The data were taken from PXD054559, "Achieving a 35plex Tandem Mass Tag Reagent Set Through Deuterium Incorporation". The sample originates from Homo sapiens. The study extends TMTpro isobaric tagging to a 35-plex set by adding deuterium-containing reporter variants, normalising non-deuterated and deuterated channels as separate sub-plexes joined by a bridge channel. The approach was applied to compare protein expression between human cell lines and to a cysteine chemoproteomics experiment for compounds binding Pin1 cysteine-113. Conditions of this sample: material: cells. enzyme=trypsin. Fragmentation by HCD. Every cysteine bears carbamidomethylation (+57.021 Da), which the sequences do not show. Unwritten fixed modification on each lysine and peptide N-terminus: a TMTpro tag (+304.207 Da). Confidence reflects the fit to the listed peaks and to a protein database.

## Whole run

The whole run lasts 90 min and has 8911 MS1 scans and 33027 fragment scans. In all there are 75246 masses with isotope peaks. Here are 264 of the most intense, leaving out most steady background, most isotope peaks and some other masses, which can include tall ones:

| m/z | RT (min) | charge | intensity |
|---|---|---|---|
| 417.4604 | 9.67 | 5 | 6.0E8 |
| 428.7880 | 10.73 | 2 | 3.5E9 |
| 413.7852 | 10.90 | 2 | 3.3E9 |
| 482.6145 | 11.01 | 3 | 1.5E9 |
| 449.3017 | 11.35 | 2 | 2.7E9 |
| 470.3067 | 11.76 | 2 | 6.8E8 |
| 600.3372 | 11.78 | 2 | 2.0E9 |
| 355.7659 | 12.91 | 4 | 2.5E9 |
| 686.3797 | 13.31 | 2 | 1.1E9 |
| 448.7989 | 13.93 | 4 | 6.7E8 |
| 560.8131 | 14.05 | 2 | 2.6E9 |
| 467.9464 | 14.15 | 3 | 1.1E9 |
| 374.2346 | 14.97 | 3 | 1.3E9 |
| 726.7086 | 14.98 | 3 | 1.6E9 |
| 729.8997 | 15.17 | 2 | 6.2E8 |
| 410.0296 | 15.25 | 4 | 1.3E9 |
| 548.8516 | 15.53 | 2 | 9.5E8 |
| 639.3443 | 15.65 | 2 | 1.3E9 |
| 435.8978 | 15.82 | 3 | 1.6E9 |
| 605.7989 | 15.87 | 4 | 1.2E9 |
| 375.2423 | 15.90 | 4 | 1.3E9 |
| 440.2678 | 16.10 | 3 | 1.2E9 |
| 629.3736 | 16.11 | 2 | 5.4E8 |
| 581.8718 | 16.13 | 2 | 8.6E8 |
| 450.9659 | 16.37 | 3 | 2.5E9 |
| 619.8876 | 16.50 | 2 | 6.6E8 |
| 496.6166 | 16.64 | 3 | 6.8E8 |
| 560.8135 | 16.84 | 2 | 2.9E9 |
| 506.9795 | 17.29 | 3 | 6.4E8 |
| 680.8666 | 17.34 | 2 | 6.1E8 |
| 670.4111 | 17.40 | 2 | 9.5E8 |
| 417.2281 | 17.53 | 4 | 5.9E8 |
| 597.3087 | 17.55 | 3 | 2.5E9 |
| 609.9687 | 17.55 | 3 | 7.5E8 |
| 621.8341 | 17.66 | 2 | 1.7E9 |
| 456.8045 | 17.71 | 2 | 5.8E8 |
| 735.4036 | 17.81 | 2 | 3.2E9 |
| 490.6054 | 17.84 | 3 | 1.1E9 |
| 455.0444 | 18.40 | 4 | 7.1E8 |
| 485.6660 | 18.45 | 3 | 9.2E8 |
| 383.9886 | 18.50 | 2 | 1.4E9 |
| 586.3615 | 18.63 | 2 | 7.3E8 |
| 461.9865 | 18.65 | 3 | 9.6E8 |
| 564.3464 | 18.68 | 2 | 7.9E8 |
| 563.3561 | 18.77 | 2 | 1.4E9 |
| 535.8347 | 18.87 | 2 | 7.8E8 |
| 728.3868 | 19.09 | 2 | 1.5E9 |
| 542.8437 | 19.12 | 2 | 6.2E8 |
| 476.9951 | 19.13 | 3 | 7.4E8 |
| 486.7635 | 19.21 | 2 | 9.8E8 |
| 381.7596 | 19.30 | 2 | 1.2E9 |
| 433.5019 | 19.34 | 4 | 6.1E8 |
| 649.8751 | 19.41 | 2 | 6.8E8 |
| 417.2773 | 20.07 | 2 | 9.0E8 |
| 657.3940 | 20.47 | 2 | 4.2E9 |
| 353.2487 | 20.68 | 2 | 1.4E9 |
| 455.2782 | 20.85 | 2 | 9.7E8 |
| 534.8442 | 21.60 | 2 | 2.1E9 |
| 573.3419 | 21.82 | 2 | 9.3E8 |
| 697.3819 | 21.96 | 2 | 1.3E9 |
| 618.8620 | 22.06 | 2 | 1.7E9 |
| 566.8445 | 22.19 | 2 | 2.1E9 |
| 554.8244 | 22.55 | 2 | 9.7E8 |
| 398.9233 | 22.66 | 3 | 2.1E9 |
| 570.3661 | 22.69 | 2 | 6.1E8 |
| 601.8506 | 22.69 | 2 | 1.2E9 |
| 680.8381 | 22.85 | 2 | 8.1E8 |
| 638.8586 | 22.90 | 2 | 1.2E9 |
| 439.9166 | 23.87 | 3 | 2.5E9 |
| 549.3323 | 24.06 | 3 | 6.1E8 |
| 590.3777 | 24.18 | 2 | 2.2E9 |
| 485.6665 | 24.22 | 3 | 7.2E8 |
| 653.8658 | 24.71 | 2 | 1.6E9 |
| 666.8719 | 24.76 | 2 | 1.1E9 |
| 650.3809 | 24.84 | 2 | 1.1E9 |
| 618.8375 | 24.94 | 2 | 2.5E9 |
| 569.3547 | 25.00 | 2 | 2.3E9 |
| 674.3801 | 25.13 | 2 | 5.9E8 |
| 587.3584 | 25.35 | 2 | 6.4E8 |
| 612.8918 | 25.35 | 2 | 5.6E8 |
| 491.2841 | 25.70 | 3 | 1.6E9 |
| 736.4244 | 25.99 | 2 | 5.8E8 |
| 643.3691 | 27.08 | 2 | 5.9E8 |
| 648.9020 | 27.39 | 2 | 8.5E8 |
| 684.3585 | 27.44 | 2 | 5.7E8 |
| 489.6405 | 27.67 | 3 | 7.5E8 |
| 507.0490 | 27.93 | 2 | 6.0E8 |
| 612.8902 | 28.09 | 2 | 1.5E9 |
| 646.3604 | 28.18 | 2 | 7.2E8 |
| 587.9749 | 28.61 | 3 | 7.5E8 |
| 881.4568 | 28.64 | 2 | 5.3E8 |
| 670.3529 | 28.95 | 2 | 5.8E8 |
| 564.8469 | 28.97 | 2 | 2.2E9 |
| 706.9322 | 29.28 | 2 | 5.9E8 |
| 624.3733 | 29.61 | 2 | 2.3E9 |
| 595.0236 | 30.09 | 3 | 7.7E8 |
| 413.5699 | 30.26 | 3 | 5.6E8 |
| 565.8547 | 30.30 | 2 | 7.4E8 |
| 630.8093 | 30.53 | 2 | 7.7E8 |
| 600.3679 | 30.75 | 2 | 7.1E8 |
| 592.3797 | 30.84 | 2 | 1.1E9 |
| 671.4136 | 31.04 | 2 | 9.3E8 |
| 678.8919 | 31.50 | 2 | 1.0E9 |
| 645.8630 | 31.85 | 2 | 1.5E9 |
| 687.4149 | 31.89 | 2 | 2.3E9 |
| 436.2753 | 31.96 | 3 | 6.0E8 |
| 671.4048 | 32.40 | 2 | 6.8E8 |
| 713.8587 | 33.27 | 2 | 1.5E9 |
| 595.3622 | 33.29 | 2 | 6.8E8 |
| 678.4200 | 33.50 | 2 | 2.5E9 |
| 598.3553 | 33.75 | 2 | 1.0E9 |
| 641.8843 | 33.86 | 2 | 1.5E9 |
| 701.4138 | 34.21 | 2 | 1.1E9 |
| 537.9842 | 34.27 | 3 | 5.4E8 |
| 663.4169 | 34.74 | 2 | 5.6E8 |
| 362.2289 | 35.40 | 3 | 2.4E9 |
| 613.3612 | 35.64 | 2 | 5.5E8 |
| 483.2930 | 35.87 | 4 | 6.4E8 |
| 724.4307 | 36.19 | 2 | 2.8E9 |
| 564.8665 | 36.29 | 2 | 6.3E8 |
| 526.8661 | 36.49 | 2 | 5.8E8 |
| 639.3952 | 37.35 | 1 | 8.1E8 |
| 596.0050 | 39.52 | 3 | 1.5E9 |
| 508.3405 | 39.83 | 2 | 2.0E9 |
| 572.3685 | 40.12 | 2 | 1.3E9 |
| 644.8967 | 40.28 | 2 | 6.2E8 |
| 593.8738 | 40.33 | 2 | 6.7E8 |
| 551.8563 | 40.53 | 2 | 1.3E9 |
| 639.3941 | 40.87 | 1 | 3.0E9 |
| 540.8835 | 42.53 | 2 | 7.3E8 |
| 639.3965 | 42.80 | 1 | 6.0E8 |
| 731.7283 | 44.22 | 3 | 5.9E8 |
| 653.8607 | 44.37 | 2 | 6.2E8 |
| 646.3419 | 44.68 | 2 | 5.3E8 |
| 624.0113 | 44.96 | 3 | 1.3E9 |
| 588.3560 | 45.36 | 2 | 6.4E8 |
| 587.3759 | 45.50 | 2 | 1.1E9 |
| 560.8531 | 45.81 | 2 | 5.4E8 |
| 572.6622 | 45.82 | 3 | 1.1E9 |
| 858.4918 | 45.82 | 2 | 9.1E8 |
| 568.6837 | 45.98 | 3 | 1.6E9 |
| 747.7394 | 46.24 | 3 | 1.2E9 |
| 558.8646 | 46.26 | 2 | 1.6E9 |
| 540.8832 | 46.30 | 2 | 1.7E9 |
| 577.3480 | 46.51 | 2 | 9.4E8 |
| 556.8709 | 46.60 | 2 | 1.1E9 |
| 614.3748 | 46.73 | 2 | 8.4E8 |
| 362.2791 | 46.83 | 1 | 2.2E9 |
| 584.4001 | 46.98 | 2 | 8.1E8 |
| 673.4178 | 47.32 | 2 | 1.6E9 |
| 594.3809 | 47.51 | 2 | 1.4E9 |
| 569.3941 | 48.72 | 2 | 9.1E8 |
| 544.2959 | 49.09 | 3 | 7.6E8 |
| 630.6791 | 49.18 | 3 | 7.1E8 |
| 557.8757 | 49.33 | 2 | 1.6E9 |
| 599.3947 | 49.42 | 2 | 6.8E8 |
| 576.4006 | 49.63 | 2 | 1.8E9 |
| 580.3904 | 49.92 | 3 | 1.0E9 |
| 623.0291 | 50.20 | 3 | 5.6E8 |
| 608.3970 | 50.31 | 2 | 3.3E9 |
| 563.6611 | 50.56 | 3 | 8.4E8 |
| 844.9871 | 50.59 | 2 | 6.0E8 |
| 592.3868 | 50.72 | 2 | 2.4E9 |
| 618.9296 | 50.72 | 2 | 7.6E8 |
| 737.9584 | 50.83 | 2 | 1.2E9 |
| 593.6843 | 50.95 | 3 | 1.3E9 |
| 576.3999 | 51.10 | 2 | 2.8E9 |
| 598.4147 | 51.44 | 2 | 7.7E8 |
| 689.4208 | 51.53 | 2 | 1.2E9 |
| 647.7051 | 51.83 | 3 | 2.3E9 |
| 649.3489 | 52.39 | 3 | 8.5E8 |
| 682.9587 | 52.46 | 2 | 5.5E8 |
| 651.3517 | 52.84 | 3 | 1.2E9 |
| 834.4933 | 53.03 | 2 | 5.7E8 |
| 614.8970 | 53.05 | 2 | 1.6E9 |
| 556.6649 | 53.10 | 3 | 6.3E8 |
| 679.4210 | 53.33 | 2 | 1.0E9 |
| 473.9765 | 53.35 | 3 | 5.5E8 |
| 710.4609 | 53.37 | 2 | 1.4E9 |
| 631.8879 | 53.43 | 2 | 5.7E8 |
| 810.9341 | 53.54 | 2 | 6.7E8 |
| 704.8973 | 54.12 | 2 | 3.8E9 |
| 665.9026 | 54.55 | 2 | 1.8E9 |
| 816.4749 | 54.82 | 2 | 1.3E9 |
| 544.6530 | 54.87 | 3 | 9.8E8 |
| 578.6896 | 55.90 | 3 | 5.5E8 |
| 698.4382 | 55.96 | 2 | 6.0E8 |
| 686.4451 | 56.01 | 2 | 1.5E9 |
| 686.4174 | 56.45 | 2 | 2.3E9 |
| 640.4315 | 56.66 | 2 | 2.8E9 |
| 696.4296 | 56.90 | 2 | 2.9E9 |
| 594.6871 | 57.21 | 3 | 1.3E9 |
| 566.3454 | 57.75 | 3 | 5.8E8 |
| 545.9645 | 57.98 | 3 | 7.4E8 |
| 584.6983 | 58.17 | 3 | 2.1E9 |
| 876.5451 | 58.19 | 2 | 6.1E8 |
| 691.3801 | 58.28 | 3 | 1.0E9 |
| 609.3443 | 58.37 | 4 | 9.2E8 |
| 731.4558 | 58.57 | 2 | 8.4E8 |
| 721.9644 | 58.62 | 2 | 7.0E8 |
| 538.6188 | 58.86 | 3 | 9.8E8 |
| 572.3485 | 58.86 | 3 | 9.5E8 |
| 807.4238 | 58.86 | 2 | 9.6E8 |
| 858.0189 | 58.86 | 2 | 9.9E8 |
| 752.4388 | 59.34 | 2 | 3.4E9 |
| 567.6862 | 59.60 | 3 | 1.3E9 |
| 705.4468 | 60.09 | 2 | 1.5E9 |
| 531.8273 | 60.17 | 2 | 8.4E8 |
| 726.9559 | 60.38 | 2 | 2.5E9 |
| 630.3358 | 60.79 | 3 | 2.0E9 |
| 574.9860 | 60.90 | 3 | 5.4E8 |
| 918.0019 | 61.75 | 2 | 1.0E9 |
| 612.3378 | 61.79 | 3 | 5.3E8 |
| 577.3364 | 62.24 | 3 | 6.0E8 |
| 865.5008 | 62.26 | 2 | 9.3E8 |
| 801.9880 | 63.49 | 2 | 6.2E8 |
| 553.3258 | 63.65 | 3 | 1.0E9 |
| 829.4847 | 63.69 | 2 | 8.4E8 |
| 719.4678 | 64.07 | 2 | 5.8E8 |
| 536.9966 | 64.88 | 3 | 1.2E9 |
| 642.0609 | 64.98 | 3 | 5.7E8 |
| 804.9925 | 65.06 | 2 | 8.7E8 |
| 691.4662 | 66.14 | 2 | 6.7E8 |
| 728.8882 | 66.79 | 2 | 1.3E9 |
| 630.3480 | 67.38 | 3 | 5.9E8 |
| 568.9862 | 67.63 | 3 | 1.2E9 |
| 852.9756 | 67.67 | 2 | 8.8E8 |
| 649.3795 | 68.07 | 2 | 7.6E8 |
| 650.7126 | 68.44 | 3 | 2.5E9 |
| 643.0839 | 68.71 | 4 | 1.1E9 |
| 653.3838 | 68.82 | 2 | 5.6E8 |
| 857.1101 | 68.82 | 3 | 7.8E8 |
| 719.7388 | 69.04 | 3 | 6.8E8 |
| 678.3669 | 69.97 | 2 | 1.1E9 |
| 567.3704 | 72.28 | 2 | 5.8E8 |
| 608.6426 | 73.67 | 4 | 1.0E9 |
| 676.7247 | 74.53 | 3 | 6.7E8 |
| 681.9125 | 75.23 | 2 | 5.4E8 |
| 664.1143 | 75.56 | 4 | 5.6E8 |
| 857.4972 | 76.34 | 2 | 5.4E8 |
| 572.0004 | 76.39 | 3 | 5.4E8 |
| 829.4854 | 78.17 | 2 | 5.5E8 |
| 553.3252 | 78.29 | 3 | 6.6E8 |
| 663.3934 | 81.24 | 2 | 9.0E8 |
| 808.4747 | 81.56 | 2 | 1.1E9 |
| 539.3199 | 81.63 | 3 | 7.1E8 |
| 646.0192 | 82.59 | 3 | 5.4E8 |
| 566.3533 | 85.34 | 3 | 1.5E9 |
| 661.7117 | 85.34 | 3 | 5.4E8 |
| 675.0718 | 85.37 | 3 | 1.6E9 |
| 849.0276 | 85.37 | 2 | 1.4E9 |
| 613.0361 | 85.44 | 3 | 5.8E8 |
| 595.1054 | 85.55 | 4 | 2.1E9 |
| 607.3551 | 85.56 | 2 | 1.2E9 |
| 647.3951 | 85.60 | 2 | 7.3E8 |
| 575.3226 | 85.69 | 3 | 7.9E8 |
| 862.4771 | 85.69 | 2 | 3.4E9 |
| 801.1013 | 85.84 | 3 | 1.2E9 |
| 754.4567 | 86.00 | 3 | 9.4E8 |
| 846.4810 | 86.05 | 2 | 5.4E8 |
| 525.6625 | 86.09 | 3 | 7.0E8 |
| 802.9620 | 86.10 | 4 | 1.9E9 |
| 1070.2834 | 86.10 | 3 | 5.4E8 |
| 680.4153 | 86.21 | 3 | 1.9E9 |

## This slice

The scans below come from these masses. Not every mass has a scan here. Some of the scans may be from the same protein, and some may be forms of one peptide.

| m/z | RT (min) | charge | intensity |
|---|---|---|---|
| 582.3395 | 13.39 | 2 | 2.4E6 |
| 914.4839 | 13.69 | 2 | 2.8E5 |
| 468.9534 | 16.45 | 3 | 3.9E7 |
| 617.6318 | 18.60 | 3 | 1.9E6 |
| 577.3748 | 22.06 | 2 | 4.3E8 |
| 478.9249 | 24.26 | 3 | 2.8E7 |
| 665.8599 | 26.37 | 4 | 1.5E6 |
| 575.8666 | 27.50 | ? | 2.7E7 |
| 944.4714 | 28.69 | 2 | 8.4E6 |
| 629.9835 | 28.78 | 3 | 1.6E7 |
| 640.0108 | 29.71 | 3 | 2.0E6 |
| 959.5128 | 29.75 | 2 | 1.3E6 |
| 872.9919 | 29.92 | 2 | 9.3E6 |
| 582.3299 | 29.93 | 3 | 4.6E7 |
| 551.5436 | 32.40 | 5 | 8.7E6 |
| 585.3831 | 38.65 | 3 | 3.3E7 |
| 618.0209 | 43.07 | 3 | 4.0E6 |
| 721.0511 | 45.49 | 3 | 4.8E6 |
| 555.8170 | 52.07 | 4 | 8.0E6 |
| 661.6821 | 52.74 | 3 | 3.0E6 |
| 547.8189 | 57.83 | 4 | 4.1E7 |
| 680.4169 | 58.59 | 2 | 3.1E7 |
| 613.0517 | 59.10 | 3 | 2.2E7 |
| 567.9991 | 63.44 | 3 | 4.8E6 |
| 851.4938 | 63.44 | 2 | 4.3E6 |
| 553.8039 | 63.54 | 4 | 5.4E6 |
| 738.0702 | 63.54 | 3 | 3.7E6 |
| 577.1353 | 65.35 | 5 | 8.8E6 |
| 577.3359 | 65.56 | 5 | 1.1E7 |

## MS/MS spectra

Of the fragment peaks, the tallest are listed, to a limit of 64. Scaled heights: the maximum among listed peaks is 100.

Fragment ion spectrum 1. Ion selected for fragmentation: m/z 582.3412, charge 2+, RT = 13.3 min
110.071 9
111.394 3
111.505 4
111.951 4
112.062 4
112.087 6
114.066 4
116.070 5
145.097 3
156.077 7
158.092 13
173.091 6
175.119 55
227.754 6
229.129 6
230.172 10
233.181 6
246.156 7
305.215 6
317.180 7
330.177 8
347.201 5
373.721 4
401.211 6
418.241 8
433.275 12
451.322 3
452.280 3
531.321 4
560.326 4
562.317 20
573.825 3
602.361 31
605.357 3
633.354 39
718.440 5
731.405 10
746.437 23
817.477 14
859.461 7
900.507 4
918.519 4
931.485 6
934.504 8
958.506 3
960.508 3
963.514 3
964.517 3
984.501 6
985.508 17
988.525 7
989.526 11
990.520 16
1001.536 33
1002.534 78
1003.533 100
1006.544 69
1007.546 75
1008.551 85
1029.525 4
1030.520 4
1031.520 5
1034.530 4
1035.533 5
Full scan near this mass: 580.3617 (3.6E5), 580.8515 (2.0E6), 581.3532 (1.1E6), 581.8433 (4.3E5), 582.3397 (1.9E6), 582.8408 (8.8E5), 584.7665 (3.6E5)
Annotated peaks:
175.12  y1
633.35  b3
602.36  y6
746.44  b4
562.32  b2
817.48  b5
158.09  y1-NH3
433.28  b1
731.41  y7
330.18  y3-NH3
418.24  y4
246.16  y2
112.09  Imm-R-NH3
305.22  cleaved tag
229.13  y2-NH3
401.21  y4-NH3
347.20  y3
718.44  a4
900.51  b6-H2O
531.32  y5
918.52  b6
573.83  p-NH3²⁺
605.36  a3
Rank 1: QEAIATAR
Match confidence: confident, 99%

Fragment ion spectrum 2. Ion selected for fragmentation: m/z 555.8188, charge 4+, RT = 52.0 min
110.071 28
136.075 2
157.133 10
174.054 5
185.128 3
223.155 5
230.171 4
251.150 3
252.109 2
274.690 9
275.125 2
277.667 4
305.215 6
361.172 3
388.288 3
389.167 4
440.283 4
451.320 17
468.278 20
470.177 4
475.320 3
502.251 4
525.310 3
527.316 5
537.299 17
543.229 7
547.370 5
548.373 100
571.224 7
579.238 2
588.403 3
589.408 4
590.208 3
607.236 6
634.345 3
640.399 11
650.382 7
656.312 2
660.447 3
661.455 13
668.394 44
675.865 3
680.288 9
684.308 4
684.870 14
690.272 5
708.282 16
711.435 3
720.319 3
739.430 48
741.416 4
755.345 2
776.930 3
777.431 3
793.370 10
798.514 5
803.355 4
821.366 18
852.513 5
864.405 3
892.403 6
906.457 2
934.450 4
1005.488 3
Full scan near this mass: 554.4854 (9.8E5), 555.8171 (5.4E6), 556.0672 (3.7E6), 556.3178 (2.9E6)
Annotated peaks:
548.37  y2
739.43  b4
668.39  b3
110.07  Imm-H
468.28  b1
537.30  b2-H2O
451.32  y1
684.87  y9²⁺
661.46  y3
640.40  a3
157.13  IA-CO internal
274.69  y2²⁺
650.38  b3-H2O
305.22  cleaved tag
798.51  y4
527.32  a2
223.16  HI-CO internal
852.51  b5
389.17  GGHH internal
440.28  a1
741.42  y10²⁺
470.18  W(diox)GGH internal
675.87  y9-H2O²⁺
711.44  a4
777.43  y11²⁺+i
776.93  y11²⁺
251.15  HI internal
634.35  y8²⁺
525.31  y7²⁺
185.13  IA internal
275.13  HH internal
136.08  Imm-Y
252.11  GGH internal
Rank 1: YSIAITW(diox)GGHHIPK
Match confidence: fairly confident, 90%

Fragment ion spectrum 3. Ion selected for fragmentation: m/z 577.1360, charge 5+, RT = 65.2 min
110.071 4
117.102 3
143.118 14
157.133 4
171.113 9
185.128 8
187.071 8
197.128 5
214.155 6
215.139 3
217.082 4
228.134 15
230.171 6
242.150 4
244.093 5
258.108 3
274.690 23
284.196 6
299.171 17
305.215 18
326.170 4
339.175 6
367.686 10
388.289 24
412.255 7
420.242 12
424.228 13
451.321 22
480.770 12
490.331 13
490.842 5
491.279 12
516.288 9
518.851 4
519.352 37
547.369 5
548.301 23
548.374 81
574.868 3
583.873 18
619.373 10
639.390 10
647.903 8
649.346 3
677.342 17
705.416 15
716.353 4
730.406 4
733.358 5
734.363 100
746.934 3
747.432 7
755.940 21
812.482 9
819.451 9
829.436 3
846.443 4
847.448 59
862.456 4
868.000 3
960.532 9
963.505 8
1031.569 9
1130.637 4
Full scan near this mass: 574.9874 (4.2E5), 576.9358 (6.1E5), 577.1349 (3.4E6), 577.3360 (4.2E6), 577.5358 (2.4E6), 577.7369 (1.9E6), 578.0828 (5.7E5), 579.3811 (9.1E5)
Annotated peaks:
734.36  b5
548.37  y2
847.45  b6
519.35  y4²⁺
274.69  y2²⁺
548.30  b3
451.32  y1
755.94  y8²⁺
305.22  cleaved tag
583.87  y5²⁺
677.34  b4
299.17  AVQ internal
228.13  VQ internal
705.42  y7²⁺
143.12  GL-CO internal
490.33  GK internal
491.28  b2
420.24  b1
639.39  y6-NH3²⁺
619.37  EGK internal
812.48  y9²⁺
1031.57  b8
819.45  a6
171.11  GL internal
960.53  b7
647.90  y6²⁺
185.13  LA internal
187.07  GE internal
412.26  LAVQ internal
747.43  y8-NH3²⁺
214.16  QI-CO internal
284.20  GLL internal
490.84  y3²⁺
244.09  DQ internal
197.13  IT-H2O internal
1130.64  b9
217.08  TD internal
157.13  LA-CO internal
242.15  QI internal
716.35  b5-H2O
258.11  QE internal
829.44  b6-H2O
215.14  IT internal
868.00  y10-NH3²⁺
746.93  y8-H2O²⁺
649.35  a4
574.87  y5-H2O²⁺
Rank 1: DAGEGLLAVQITDQEGKPK
Match confidence: confident, 99%

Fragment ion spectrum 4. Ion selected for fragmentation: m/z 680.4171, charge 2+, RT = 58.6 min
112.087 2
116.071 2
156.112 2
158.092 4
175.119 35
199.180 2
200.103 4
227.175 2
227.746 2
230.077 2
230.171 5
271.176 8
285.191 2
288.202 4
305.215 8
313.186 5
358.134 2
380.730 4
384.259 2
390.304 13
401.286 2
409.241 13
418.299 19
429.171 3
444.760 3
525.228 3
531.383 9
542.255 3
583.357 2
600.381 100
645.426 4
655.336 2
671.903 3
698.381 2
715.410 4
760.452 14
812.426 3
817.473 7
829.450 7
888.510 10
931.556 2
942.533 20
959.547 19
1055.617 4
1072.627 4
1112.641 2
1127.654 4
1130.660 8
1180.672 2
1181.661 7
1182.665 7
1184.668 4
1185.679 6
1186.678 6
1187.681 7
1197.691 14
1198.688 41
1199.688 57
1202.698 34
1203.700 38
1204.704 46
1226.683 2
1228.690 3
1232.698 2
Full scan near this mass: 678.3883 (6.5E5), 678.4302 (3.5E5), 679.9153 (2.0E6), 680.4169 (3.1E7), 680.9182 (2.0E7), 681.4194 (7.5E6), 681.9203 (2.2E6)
Annotated peaks:
600.38  y6
175.12  y1
942.53  y9
418.30  b1
959.55  b7
760.45  b4
390.30  a1
888.51  b6
531.38  b2
271.18  y2-NH3
305.22  cleaved tag
829.45  y8
817.47  b5
313.19  GAAI internal
158.09  y1-NH3
645.43  b3
1072.63  b8
288.20  y2
715.41  y7
200.10  GAA internal
812.43  y8-NH3
671.90  p-NH3²⁺
358.13  NDGA internal
112.09  Imm-R-NH3
230.08  ND internal
698.38  y7-NH3
384.26  y3-NH3
583.36  y6-NH3
199.18  IL-CO internal
227.18  IL internal
931.56  a7
401.29  y3
Rank 1: IINDGAAILR
Match confidence: confident, 99%

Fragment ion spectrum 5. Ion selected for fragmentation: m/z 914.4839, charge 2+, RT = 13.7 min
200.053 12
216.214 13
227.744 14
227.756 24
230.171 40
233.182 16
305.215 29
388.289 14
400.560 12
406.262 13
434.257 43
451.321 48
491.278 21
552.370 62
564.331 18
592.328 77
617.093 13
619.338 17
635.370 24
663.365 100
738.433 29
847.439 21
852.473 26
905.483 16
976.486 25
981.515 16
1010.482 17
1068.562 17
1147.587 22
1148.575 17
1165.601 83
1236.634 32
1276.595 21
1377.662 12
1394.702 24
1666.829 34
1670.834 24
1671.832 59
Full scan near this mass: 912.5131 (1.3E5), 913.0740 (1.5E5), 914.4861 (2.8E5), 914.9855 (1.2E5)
Annotated peaks:
663.37  b4
1165.60  y8
592.33  b3
552.37  y2
451.32  y1
434.26  b1
1236.63  y9
305.22  cleaved tag
738.43  y4
852.47  y5
976.49  b7
1394.70  y11
635.37  a4
1147.59  y8-H2O
847.44  b6
1276.60  b10
491.28  b2
564.33  a3
1148.58  y8-NH3
1068.56  y7
981.52  y6
905.48  p-H2O²⁺
406.26  a1
1377.66  b11
Rank 1: EGTAPSENGETK
Match confidence: confident, 99%

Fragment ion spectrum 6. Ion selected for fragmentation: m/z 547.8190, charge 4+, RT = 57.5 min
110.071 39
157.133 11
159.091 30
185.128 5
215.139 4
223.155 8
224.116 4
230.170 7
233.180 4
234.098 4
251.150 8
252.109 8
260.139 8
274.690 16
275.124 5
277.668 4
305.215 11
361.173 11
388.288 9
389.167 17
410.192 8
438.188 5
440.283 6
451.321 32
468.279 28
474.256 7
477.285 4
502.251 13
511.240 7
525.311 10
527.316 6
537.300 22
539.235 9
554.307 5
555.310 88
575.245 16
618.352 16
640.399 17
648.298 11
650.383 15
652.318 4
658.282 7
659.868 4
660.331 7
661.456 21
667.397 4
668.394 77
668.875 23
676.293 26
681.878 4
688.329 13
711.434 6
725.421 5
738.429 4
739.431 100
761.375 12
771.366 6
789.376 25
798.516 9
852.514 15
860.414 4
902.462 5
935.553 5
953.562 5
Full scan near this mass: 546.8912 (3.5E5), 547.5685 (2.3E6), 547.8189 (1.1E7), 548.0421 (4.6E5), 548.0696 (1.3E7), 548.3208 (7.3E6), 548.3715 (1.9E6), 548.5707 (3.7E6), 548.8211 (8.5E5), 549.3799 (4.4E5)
Against scan 2, this peptide measures about 32.00 Da lighter. The peaks in common include that scan's b3, b4, b5, y1, y2²⁺, y3, y4 and y7²⁺. Shifted by that mass, divided by the ion's charge: that scan's y8²⁺ to 618.35, y9²⁺ to 668.88, y10²⁺ to 725.42.
Annotated peaks:
739.43  b4
555.31  b2
668.39  b3
110.07  Imm-H
451.32  y1
159.09  Imm-W
468.28  b1
668.88  y9²⁺
537.30  b2-H2O
661.46  y3
389.17  GGHH internal
640.40  a3
274.69  y2²⁺
618.35  y8²⁺
650.38  b3-H2O
852.51  b5
157.13  IA-CO internal
305.22  cleaved tag
525.31  y7²⁺
798.52  y4
223.16  HI-CO internal
251.15  HI internal
252.11  GGH internal
527.32  a2
440.28  a1
711.43  a4
935.55  b6-H2O
725.42  y10²⁺
438.19  WGGH internal
275.12  HH internal
953.56  b6
185.13  IA internal
659.87  y9-H2O²⁺
215.14  IT internal
Rank 1: YSIAITWGGHHIPK
Match confidence: confident, 99%

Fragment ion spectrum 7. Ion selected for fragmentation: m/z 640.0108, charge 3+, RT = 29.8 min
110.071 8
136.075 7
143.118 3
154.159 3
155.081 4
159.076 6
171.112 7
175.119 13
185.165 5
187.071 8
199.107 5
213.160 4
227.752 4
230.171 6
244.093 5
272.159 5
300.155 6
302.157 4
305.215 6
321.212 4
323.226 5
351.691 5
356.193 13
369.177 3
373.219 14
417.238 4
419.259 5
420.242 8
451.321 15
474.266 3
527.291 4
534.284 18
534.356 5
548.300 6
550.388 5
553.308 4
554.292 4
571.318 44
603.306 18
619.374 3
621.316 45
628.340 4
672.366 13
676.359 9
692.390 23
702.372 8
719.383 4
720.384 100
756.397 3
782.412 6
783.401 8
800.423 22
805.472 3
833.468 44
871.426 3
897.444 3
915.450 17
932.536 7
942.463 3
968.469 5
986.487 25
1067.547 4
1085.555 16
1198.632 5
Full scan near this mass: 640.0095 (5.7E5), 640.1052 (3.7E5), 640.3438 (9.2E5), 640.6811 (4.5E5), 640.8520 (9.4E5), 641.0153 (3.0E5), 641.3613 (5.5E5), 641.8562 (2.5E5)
Annotated peaks:
720.38  b4
621.32  b3
571.32  y5
833.47  b5
986.49  y9
692.39  a4
800.42  y7
534.28  b2
603.31  b3-H2O
915.45  y8
1085.56  y10
373.22  y3
672.37  y6
175.12  y1
356.19  y3-NH3
783.40  y7-NH3
187.07  AD internal
702.37  b4-H2O
932.54  b6
171.11  VA internal
300.16  TPT internal
159.08  AD-CO internal
782.41  y7-H2O
305.22  cleaved tag
244.09  DQ internal
185.17  VI-CO internal
199.11  TP internal
419.26  b1
968.47  y9-H2O
1198.63  y11
553.31  y5-H2O
1067.55  y10-H2O
213.16  VI internal
554.29  y5-NH3
897.44  y8-H2O
805.47  a5
474.27  y4
143.12  VA-CO internal
Rank 1: NDSVIVADQTPTPTR
Match confidence: confident, 99%

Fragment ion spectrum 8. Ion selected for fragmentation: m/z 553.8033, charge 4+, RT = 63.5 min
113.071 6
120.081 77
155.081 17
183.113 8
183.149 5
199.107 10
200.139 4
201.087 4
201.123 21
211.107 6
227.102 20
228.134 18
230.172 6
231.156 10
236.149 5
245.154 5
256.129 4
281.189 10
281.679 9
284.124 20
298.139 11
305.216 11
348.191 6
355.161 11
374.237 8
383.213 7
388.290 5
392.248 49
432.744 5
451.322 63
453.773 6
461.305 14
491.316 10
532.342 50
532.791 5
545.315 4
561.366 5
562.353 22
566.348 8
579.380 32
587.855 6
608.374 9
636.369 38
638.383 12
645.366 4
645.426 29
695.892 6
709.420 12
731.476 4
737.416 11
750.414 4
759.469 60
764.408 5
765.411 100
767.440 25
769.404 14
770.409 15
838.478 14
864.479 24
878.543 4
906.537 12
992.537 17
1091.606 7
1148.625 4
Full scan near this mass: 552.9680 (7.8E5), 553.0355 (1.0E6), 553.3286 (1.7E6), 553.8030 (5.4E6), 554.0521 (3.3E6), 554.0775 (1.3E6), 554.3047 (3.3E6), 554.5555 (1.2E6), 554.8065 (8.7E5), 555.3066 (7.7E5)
Annotated peaks:
765.41  b4
120.08  Imm-F
451.32  y1
392.25  b1
636.37  b3
579.38  y2
767.44  y4
864.48  b5
562.35  y2-NH3
284.12  GPE internal
227.10  PE internal
228.13  VQ internal
155.08  GP internal
992.54  b6
838.48  y5
461.31  a2
737.42  a4
305.22  cleaved tag
355.16  GPEA internal
298.14  PEA internal
199.11  PE-CO internal
608.37  a3
281.68  y2-NH3²⁺
1091.61  b7
532.79  y7²⁺
561.37  y2-H2O
200.14  VQ-CO internal
1148.63  b8
201.09  EA internal
750.41  y4-NH3
Rank 1: SPFEVQVGPEAGMQK
Match confidence: confident, 99%

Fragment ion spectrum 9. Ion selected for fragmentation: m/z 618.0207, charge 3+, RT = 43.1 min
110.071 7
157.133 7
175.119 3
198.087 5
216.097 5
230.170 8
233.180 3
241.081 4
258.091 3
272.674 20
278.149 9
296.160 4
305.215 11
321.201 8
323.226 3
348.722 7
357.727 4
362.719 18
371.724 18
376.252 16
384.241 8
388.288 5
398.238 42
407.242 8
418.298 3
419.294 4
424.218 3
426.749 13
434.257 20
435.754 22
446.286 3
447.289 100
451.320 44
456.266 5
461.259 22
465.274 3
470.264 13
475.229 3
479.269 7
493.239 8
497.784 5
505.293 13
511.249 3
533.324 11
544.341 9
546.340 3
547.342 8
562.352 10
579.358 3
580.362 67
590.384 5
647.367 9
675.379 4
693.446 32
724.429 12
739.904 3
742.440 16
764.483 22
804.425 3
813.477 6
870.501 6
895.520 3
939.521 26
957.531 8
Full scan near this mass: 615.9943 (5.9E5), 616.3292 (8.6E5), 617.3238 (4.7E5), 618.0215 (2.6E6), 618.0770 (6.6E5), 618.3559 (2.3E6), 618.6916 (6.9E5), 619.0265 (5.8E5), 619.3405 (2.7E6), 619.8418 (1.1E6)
Annotated peaks:
447.29  b2
580.36  y2
451.32  y1
693.45  y3
939.52  b8-H2O
764.48  y4
742.44  b5
376.25  b1
724.43  b5-H2O
305.22  cleaved tag
562.35  y2-H2O
544.34  b3
278.15  PPT-H2O internal
957.53  b8
813.48  b6
870.50  b7
198.09  AGS-H2O internal
216.10  AGS internal
419.29  a2
296.16  PPT internal
511.25  PPTAGS internal
424.22  PPTAG internal
895.52  y5
Rank 1: AAPPTAGSMAIEK
Match confidence: confident, 99%

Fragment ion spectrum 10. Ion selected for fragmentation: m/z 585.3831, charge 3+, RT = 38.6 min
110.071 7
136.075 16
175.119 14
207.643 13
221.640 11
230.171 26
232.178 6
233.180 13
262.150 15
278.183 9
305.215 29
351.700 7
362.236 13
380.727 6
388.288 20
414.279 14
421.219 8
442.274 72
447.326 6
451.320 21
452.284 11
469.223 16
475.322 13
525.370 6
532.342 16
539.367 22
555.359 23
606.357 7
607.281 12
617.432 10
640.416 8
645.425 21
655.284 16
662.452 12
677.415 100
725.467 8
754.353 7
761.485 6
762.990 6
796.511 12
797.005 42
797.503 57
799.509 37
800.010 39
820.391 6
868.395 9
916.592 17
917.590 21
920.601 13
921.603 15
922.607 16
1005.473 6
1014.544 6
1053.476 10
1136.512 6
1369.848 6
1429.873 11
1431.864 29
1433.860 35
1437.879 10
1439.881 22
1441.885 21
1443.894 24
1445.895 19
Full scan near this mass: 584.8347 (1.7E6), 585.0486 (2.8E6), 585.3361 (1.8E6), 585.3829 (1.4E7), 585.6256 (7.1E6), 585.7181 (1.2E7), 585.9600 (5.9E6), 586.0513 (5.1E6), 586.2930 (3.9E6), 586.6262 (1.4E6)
Annotated peaks:
677.42  y3
305.22  cleaved tag
555.36  y4²⁺
539.37  b5²⁺
645.43  b4
451.32  y1
532.34  b3
475.32  b2
362.24  b1
617.43  a4
640.42  y6²⁺
447.33  a2
Rank 1: GLGLKPEK
Match confidence: confident, 99%

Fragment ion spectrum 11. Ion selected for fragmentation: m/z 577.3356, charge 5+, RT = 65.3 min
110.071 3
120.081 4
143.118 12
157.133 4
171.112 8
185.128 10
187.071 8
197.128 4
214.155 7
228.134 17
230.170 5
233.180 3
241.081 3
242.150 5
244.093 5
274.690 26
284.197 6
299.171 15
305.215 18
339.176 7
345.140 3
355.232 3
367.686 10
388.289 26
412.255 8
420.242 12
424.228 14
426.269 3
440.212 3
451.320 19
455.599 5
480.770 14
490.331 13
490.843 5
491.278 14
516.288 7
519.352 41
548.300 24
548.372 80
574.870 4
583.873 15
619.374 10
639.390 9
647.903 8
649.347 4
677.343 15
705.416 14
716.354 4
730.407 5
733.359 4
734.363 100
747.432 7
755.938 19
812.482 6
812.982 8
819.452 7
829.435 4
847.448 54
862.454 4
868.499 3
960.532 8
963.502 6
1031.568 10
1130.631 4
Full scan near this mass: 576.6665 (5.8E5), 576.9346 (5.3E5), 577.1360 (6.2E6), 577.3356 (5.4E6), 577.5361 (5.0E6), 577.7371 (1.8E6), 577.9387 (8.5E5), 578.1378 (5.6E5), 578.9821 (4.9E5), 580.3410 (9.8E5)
Annotated peaks:
734.36  b5
548.37  y2
847.45  b6
519.35  y4²⁺
274.69  y2²⁺
548.30  b3
451.32  y1
755.94  y8²⁺
305.22  cleaved tag
228.13  VQ internal
299.17  AVQ internal
583.87  y5²⁺
677.34  b4
491.28  b2
705.42  y7²⁺
490.33  GK internal
143.12  GL-CO internal
420.24  b1
1031.57  b8
185.13  LA internal
619.37  EGK internal
639.39  y6-NH3²⁺
960.53  b7
187.07  GE internal
171.11  GL internal
647.90  y6²⁺
812.98  y9²⁺+i
412.26  LAVQ internal
214.16  QI-CO internal
819.45  a6
747.43  y8-NH3²⁺
284.20  GLL internal
812.48  y9²⁺
242.15  QI internal
244.09  DQ internal
490.84  y3²⁺
157.13  LA-CO internal
716.35  b5-H2O
574.87  y5-H2O²⁺
1130.63  b9
649.35  a4
829.44  b6-H2O
345.14  TDQ internal
355.23  GLLA internal
Rank 1: DAGEGLLAVQITDQEGKPK picked at isotope +1
Match confidence: confident, 99%

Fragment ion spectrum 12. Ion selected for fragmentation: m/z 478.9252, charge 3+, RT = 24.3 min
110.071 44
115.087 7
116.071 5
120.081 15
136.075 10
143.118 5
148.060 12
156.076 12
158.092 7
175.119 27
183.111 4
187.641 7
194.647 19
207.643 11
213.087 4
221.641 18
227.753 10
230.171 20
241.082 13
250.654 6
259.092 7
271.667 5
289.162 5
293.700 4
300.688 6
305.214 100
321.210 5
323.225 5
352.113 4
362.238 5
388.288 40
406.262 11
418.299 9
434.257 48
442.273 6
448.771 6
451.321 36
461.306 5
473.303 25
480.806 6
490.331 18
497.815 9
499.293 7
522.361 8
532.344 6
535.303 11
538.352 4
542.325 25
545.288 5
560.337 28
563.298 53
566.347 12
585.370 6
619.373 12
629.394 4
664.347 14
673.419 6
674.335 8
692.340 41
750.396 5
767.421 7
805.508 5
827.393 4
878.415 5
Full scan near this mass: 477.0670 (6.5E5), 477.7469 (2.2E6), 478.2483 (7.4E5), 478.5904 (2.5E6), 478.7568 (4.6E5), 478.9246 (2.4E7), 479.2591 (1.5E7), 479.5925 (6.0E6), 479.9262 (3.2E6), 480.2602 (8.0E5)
Annotated peaks: none
Rank 1: no reliable match

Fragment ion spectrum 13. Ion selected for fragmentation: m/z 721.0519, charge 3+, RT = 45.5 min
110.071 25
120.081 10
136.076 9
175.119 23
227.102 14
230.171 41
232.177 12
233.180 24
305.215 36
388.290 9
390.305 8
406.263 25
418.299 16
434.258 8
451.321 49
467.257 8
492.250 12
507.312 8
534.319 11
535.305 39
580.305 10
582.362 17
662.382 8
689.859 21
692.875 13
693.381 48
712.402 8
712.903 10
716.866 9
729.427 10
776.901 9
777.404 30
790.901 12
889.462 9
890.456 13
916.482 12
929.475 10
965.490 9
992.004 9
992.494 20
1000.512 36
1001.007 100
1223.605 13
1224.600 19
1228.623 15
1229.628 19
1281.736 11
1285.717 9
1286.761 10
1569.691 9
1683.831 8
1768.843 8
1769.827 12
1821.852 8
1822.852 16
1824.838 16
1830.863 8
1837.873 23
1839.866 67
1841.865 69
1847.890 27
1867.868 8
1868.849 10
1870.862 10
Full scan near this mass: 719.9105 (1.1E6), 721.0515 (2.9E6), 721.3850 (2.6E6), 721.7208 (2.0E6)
Annotated peaks:
451.32  y1
305.22  cleaved tag
777.40  b4
406.26  b1
582.36  y2
692.88  y8²⁺
916.48  b5-NH3
534.32  b2
120.08  Imm-F
729.43  y3
580.31  b7²⁺
716.87  b9²⁺
889.46  y4
712.40  y3-NH3
662.38  b3
467.26  b5²⁺
Rank 1: TQQDRPEICFMK
Match confidence: confident, 99%

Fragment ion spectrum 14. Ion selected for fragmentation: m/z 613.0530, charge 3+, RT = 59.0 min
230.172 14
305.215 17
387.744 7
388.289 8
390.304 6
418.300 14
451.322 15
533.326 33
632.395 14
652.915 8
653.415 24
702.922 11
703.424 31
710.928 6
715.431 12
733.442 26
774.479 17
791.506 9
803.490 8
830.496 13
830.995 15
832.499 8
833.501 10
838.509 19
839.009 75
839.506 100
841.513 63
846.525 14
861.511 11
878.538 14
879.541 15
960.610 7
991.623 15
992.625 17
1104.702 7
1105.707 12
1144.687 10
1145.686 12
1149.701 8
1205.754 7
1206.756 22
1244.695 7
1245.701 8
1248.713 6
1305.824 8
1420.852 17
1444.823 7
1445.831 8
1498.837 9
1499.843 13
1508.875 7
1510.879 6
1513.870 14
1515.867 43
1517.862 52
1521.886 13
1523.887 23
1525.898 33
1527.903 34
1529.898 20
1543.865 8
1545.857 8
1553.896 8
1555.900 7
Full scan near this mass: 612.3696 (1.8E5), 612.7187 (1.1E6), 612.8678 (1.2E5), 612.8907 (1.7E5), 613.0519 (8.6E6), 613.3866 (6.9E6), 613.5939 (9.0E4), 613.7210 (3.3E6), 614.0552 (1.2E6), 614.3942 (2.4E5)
Annotated peaks:
533.33  b2
733.44  b4
305.22  cleaved tag
992.63  y6+i
774.48  y4-NH3
451.32  y1
879.54  y5+i
991.62  y6
846.53  b5
878.54  y5
418.30  b1
632.40  b3
715.43  b4-H2O
861.51  y5-NH3
791.51  y4
652.92  y9²⁺
387.74  y4-NH3²⁺
1205.75  y8
1104.70  y7
390.30  a1
Rank 1: LDVTILSPSRK
Match confidence: confident, 99%

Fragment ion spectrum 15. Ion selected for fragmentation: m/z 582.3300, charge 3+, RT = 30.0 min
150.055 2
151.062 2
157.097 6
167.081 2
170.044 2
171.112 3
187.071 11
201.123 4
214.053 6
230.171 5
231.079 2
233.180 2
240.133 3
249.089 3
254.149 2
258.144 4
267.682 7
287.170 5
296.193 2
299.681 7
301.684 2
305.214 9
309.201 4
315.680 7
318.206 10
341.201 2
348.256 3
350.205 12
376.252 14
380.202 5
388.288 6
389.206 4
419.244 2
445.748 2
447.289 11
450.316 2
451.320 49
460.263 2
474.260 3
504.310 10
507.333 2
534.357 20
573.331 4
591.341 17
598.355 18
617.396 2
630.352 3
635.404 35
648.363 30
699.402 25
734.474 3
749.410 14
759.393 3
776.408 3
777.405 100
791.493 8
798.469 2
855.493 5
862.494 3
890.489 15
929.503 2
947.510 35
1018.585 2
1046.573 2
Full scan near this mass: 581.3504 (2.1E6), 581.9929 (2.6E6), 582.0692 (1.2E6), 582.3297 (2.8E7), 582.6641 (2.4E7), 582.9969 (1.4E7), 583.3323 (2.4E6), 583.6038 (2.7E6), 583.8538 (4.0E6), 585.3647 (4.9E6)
Annotated peaks:
777.41  b6
451.32  y1
947.51  b8
635.40  y3-CH4SO
648.36  b5
699.40  y3
534.36  y2-CH4SO
598.36  y2
591.34  b4
890.49  b7
749.41  a6
376.25  b1
350.21  y3²⁺
447.29  b2
187.07  GE internal
504.31  b3
318.21  y3-CH4SO²⁺
305.21  cleaved tag
791.49  y5-CH4SO
299.68  y2²⁺
267.68  y2-CH4SO²⁺
157.10  GV internal
855.49  y5
573.33  b4-H2O
258.14  GVT internal
201.12  VT internal
249.09  TM(ox) internal
630.35  b5-H2O
734.47  y4-CH4SO
240.13  GVT-H2O internal
862.49  a7
348.26  a1
171.11  LG internal
759.39  b6-H2O
929.50  b8-H2O
341.20  y3-H2O²⁺
1046.57  b9
419.24  y5-H2O²⁺
798.47  y4
231.08  TM(ox)-H2O internal
1018.59  a9
Rank 1: AAGSGELGVTM(ox)K
Match confidence: confident, 99%

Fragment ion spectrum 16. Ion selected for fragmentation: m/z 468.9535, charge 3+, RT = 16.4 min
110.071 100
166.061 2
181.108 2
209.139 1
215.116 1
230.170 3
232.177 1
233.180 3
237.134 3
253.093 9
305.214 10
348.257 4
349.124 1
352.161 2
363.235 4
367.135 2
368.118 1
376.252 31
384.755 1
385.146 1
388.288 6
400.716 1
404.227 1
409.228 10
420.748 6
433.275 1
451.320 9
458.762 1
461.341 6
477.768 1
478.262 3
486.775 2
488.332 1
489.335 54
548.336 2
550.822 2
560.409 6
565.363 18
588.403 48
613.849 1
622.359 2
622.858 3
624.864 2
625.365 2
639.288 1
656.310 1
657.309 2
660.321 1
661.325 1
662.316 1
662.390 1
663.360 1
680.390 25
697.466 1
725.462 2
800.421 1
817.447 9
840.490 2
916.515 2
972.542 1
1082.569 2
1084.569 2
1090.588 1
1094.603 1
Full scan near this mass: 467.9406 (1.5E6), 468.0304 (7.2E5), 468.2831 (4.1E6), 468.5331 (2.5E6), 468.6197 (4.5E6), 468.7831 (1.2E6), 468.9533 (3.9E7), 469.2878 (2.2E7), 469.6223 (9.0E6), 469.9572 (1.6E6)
Annotated peaks:
110.07  Imm-H
489.34  b2
588.40  b3
376.25  b1
680.39  y3
565.36  y2
305.21  cleaved tag
409.23  y4²⁺
253.09  HD internal
451.32  y1
817.45  y4
420.75  b5²⁺
560.41  a3
461.34  a2
363.24  b4²⁺
348.26  a1
237.13  VH internal
840.49  b5
352.16  VHD internal
916.52  y5
725.46  b4
548.34  y2-NH3
367.14  HDN internal
663.36  y3-NH3
400.72  y4-NH3²⁺
209.14  VH-CO internal
458.76  y5²⁺
477.77  b6²⁺
800.42  y4-NH3
697.47  a4
Rank 1: AIVHDNK
Match confidence: confident, 99%

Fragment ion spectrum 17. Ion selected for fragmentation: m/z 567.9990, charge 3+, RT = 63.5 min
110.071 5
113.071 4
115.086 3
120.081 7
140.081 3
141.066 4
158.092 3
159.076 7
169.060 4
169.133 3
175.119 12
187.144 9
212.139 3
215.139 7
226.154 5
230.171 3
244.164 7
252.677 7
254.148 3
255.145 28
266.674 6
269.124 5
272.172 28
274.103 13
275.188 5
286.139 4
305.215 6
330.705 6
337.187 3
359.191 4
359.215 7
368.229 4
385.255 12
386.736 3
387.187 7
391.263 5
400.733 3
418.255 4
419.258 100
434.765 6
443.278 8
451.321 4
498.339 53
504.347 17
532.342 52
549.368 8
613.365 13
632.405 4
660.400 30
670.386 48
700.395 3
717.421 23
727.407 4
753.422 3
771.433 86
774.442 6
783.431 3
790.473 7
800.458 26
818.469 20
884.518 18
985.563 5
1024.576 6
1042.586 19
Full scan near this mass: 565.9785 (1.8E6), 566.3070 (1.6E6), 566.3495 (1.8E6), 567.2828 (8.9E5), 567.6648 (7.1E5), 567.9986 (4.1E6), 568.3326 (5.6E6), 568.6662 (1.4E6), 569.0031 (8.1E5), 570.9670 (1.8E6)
Annotated peaks:
419.26  b1
771.43  y7
498.34  y4
532.34  b2
670.39  y6
660.40  b3
255.15  y2-NH3
272.17  y2
800.46  b5-H2O
717.42  b4
818.47  b5
1042.59  y10
884.52  y8
504.35  a2
274.10  TGD internal
613.37  y5
175.12  y1
385.26  y3
187.14  TI-CO internal
159.08  GT internal
790.47  a5
387.19  ITGD internal
215.14  TI internal
1024.58  y10-H2O
305.22  cleaved tag
391.26  a1
985.56  y9
368.23  y3-NH3
286.14  GDI internal
141.07  GT-H2O internal
632.41  a3
158.09  y1-NH3
700.40  b4-NH3
753.42  y7-H2O
Rank 1: NIQGTITGDILPR
Match confidence: confident, 99%

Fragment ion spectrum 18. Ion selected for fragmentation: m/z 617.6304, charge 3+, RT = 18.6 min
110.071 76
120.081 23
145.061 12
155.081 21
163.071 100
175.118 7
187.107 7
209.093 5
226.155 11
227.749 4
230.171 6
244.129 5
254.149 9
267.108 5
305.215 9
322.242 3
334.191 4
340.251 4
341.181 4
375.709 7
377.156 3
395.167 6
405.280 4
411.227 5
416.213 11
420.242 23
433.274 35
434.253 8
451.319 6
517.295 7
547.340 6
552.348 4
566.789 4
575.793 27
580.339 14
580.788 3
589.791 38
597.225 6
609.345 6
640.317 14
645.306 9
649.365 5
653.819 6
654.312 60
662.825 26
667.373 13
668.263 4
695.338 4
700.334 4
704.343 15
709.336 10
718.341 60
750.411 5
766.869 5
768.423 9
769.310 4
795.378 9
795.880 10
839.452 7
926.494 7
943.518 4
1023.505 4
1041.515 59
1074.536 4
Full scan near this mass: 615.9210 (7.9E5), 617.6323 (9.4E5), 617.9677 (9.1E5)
Annotated peaks:
163.07  y2
110.07  Imm-H
654.31  b9²⁺
718.34  b10²⁺
1041.52  b7
589.79  b8²⁺
433.27  b1
120.08  Imm-F
155.08  PG internal
580.34  b2
667.37  b3
145.06  y2-H2O
416.21  y5
795.88  b12²⁺+i
709.34  b10-H2O²⁺
305.22  cleaved tag
795.38  b12²⁺
645.31  b9-H2O²⁺
768.42  b4
254.15  PGV internal
187.11  VS internal
839.45  b5
926.49  b6
395.17  HEQ internal
649.37  b3-H2O
267.11  HE internal
244.13  y3-H2O
750.41  b4-H2O
766.87  b11²⁺
1023.51  b7-H2O
552.35  a2
341.18  PGVS internal
405.28  a1
580.79  b8-H2O²⁺
377.16  HEQ-H2O internal
Rank 1: QFSTASDHEQPGVSG
Match confidence: confident, 99%

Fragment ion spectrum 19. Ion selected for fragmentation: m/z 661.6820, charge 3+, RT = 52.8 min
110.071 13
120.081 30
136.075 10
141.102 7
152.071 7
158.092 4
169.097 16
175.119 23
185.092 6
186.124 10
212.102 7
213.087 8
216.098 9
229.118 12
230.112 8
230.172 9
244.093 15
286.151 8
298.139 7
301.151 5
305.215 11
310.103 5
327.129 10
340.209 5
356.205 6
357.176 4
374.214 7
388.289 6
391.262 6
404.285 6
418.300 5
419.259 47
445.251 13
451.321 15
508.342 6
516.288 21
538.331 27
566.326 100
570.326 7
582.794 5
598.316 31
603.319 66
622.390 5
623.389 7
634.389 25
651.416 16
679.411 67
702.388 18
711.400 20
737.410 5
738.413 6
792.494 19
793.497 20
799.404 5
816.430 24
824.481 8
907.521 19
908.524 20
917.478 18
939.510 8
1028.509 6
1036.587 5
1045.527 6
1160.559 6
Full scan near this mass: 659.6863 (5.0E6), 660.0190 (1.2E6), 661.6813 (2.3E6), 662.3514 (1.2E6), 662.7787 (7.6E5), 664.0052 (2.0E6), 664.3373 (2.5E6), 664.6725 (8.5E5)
Annotated peaks: none
Rank 1: no peptide assigned

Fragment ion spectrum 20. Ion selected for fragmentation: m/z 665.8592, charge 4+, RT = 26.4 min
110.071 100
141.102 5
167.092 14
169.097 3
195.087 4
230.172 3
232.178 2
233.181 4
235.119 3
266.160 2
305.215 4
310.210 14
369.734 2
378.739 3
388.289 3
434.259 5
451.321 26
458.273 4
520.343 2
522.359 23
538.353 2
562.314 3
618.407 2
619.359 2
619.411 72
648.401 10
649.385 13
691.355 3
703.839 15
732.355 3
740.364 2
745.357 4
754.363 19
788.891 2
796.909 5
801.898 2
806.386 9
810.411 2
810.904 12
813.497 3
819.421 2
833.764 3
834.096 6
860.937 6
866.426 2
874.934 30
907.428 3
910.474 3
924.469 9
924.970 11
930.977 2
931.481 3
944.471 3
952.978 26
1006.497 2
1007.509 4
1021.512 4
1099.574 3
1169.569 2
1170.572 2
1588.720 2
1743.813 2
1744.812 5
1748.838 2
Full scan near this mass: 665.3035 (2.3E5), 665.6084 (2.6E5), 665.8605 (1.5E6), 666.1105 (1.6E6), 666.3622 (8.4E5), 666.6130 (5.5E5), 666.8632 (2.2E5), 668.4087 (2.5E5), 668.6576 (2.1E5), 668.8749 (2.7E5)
Annotated peaks:
110.07  Imm-H
619.41  y3
874.93  b12²⁺
451.32  y1
952.98  b14²⁺
522.36  y2
754.36  b10²⁺
703.84  b9²⁺
167.09  GH-CO internal
310.21  y3²⁺
810.90  b11²⁺
924.97  b13²⁺+i
806.39  b4
924.47  b13²⁺
141.10  PA-CO internal
434.26  b1
745.36  b10-H2O²⁺
1021.51  b15²⁺
305.22  cleaved tag
195.09  GH internal
378.74  y4²⁺
907.43  b5
169.10  PA internal
235.12  HP internal
944.47  b14-NH3²⁺
691.36  b3
562.31  b2
813.50  y5
801.90  b11-H2O²⁺
1748.84  b12
619.36  y9-NH3²⁺
1006.50  b6
866.43  b12-NH3²⁺
Rank 1: EQEDTVREDTIQVGHPAK
Match confidence: confident, 99%

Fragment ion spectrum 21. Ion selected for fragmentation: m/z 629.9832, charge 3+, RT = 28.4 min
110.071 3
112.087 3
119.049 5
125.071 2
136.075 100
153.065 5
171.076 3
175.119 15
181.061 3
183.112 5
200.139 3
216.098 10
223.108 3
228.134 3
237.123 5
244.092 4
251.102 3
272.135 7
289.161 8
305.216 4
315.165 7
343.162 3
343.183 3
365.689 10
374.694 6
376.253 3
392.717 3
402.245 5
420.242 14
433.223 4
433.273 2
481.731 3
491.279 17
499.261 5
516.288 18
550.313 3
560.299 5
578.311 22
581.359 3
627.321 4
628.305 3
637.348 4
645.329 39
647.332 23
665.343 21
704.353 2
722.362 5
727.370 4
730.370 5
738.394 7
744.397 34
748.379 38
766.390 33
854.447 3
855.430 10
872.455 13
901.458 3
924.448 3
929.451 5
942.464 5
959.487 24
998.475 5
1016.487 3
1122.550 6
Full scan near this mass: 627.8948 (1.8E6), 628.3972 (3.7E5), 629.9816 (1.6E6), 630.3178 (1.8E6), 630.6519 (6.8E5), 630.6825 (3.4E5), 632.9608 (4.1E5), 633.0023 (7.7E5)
Annotated peaks:
136.08  Imm-Y
645.33  y5
748.38  b5-H2O
744.40  y6
766.39  b5
959.49  y8
647.33  b4-H2O
578.31  b3
665.34  b4
516.29  y4
491.28  b2
175.12  y1
420.24  b1
872.46  y7
216.10  SQ internal
855.43  y7-NH3
289.16  y2
272.14  y2-NH3
738.39  a5
315.17  SQV internal
1122.55  y9
560.30  b3-H2O
402.25  y3
499.26  y4-NH3
998.48  b7-H2O
942.46  y8-NH3
929.45  b6
244.09  EN internal
627.32  y5-H2O
305.22  cleaved tag
637.35  a4
727.37  y6-NH3
628.31  y5-NH3
228.13  QV internal
200.14  QV-CO internal
1016.49  b7
223.11  YS-CO internal
901.46  a6
343.16  VEN internal
112.09  Imm-R-NH3
251.10  YS internal
854.45  y7-H2O
550.31  a3
Rank 1: DASSTYSQVENLNR
Match confidence: confident, 99%

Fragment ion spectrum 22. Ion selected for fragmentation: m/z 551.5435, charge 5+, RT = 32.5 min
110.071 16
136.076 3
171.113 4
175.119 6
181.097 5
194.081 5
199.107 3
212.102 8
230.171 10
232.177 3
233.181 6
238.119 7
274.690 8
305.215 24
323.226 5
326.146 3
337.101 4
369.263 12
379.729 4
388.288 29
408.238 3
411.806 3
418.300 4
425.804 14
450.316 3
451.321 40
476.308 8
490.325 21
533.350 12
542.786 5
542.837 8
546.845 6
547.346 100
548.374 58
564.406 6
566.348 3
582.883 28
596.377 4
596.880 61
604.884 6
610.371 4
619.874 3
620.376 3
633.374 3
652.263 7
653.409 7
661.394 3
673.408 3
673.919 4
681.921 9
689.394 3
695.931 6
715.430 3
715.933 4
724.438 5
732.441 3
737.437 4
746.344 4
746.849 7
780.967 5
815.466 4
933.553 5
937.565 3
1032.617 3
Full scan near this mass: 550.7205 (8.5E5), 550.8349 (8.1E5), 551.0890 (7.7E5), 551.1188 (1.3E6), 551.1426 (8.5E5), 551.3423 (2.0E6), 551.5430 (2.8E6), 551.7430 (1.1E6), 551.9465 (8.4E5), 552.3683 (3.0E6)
Annotated peaks:
547.35  b4²⁺
596.88  b5²⁺
548.37  y2
451.32  y1
305.22  cleaved tag
490.33  b3²⁺
425.80  b2²⁺
369.26  b1²⁺
681.92  y7²⁺
274.69  y2²⁺
212.10  PN internal
653.41  y6²⁺
695.93  b7²⁺
604.88  y5²⁺
724.44  b8²⁺
780.97  y9²⁺
181.10  PT-H2O internal
596.38  y5-NH3²⁺
715.93  b8-NH3²⁺
171.11  PT-CO internal
715.43  b8-H2O²⁺
199.11  PT internal
326.15  PNN internal
673.41  y7-NH3²⁺
661.39  NNK internal
732.44  y8²⁺
Rank 1: KIENVPTGPNNKPK picked at isotope +1
Match confidence: confident, 99%

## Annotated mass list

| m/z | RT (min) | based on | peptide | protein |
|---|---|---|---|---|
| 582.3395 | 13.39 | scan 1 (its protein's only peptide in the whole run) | QEAIATAR | DPH1 (rests on one peptide) |
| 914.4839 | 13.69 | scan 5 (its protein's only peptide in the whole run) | EGTAPSENGETK | HMGN3 (rests on one peptide) |
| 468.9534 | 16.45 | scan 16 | AIVHDNK | FLNB |
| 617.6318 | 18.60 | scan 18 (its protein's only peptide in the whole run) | QFSTASDHEQPGVSG | TBC1D9B (rests on one peptide) |
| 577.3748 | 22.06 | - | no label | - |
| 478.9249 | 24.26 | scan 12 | no label | - |
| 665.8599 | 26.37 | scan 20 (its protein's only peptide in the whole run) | EQEDTVREDTIQVGHPAK | CRACR2A (rests on one peptide) |
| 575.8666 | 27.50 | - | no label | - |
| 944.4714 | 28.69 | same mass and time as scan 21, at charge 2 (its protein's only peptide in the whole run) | DASSTYSQVENLNR | LRWD1 (rests on one peptide) |
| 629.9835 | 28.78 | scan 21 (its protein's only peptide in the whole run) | DASSTYSQVENLNR | LRWD1 (rests on one peptide) |
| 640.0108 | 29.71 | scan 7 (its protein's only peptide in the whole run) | NDSVIVADQTPTPTR | ATF2 (rests on one peptide) |
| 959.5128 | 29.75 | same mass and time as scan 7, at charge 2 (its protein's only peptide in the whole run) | NDSVIVADQTPTPTR | ATF2 (rests on one peptide) |
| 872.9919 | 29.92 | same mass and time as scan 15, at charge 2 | AAGSGELGVTM(ox)K | FLNB |
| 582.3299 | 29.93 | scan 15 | AAGSGELGVTM(ox)K | FLNB |
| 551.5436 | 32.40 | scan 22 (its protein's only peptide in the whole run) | KIENVPTGPNNKPK picked at isotope +1 | PPIH (rests on one peptide) |
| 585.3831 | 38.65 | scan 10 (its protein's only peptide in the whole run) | GLGLKPEK | LPCAT1 (rests on one peptide) |
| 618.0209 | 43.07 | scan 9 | AAPPTAGSMAIEK | UTP20 |
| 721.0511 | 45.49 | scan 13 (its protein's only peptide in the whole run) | TQQDRPEICFMK | ATP2C1 (rests on one peptide) |
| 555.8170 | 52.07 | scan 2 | YSIAITW(diox)GGHHIPK | FLNB |
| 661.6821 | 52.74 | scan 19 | no label | - |
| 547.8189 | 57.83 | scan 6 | YSIAITWGGHHIPK | FLNB |
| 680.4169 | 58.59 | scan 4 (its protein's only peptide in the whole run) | IINDGAAILR | PPP3CC (rests on one peptide) |
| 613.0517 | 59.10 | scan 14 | LDVTILSPSRK | FLNB |
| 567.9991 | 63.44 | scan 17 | NIQGTITGDILPR | UTP20 |
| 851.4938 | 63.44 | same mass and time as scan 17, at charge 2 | NIQGTITGDILPR | UTP20 |
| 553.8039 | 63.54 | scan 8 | SPFEVQVGPEAGMQK | FLNB |
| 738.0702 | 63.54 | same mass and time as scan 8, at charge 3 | SPFEVQVGPEAGMQK | FLNB |
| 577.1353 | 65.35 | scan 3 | DAGEGLLAVQITDQEGKPK | FLNB |
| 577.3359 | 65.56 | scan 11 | DAGEGLLAVQITDQEGKPK picked at isotope +1 | FLNB |

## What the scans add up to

- Scans 2, 3, 6, 8, 11, 14, 15 and 16: 6 peptides of Filamin-B (FLNB, O75369). These scans cover residues 481-492, 523-551, 977-987, 1546-1564 and 1566-1572 of its 2602 residues.
- Scans 9 and 17: 2 peptides of Small subunit processome component 20 homolog (UTP20, O75691). These scans cover residues 454-466 and 1778-1790 of its 2785 residues.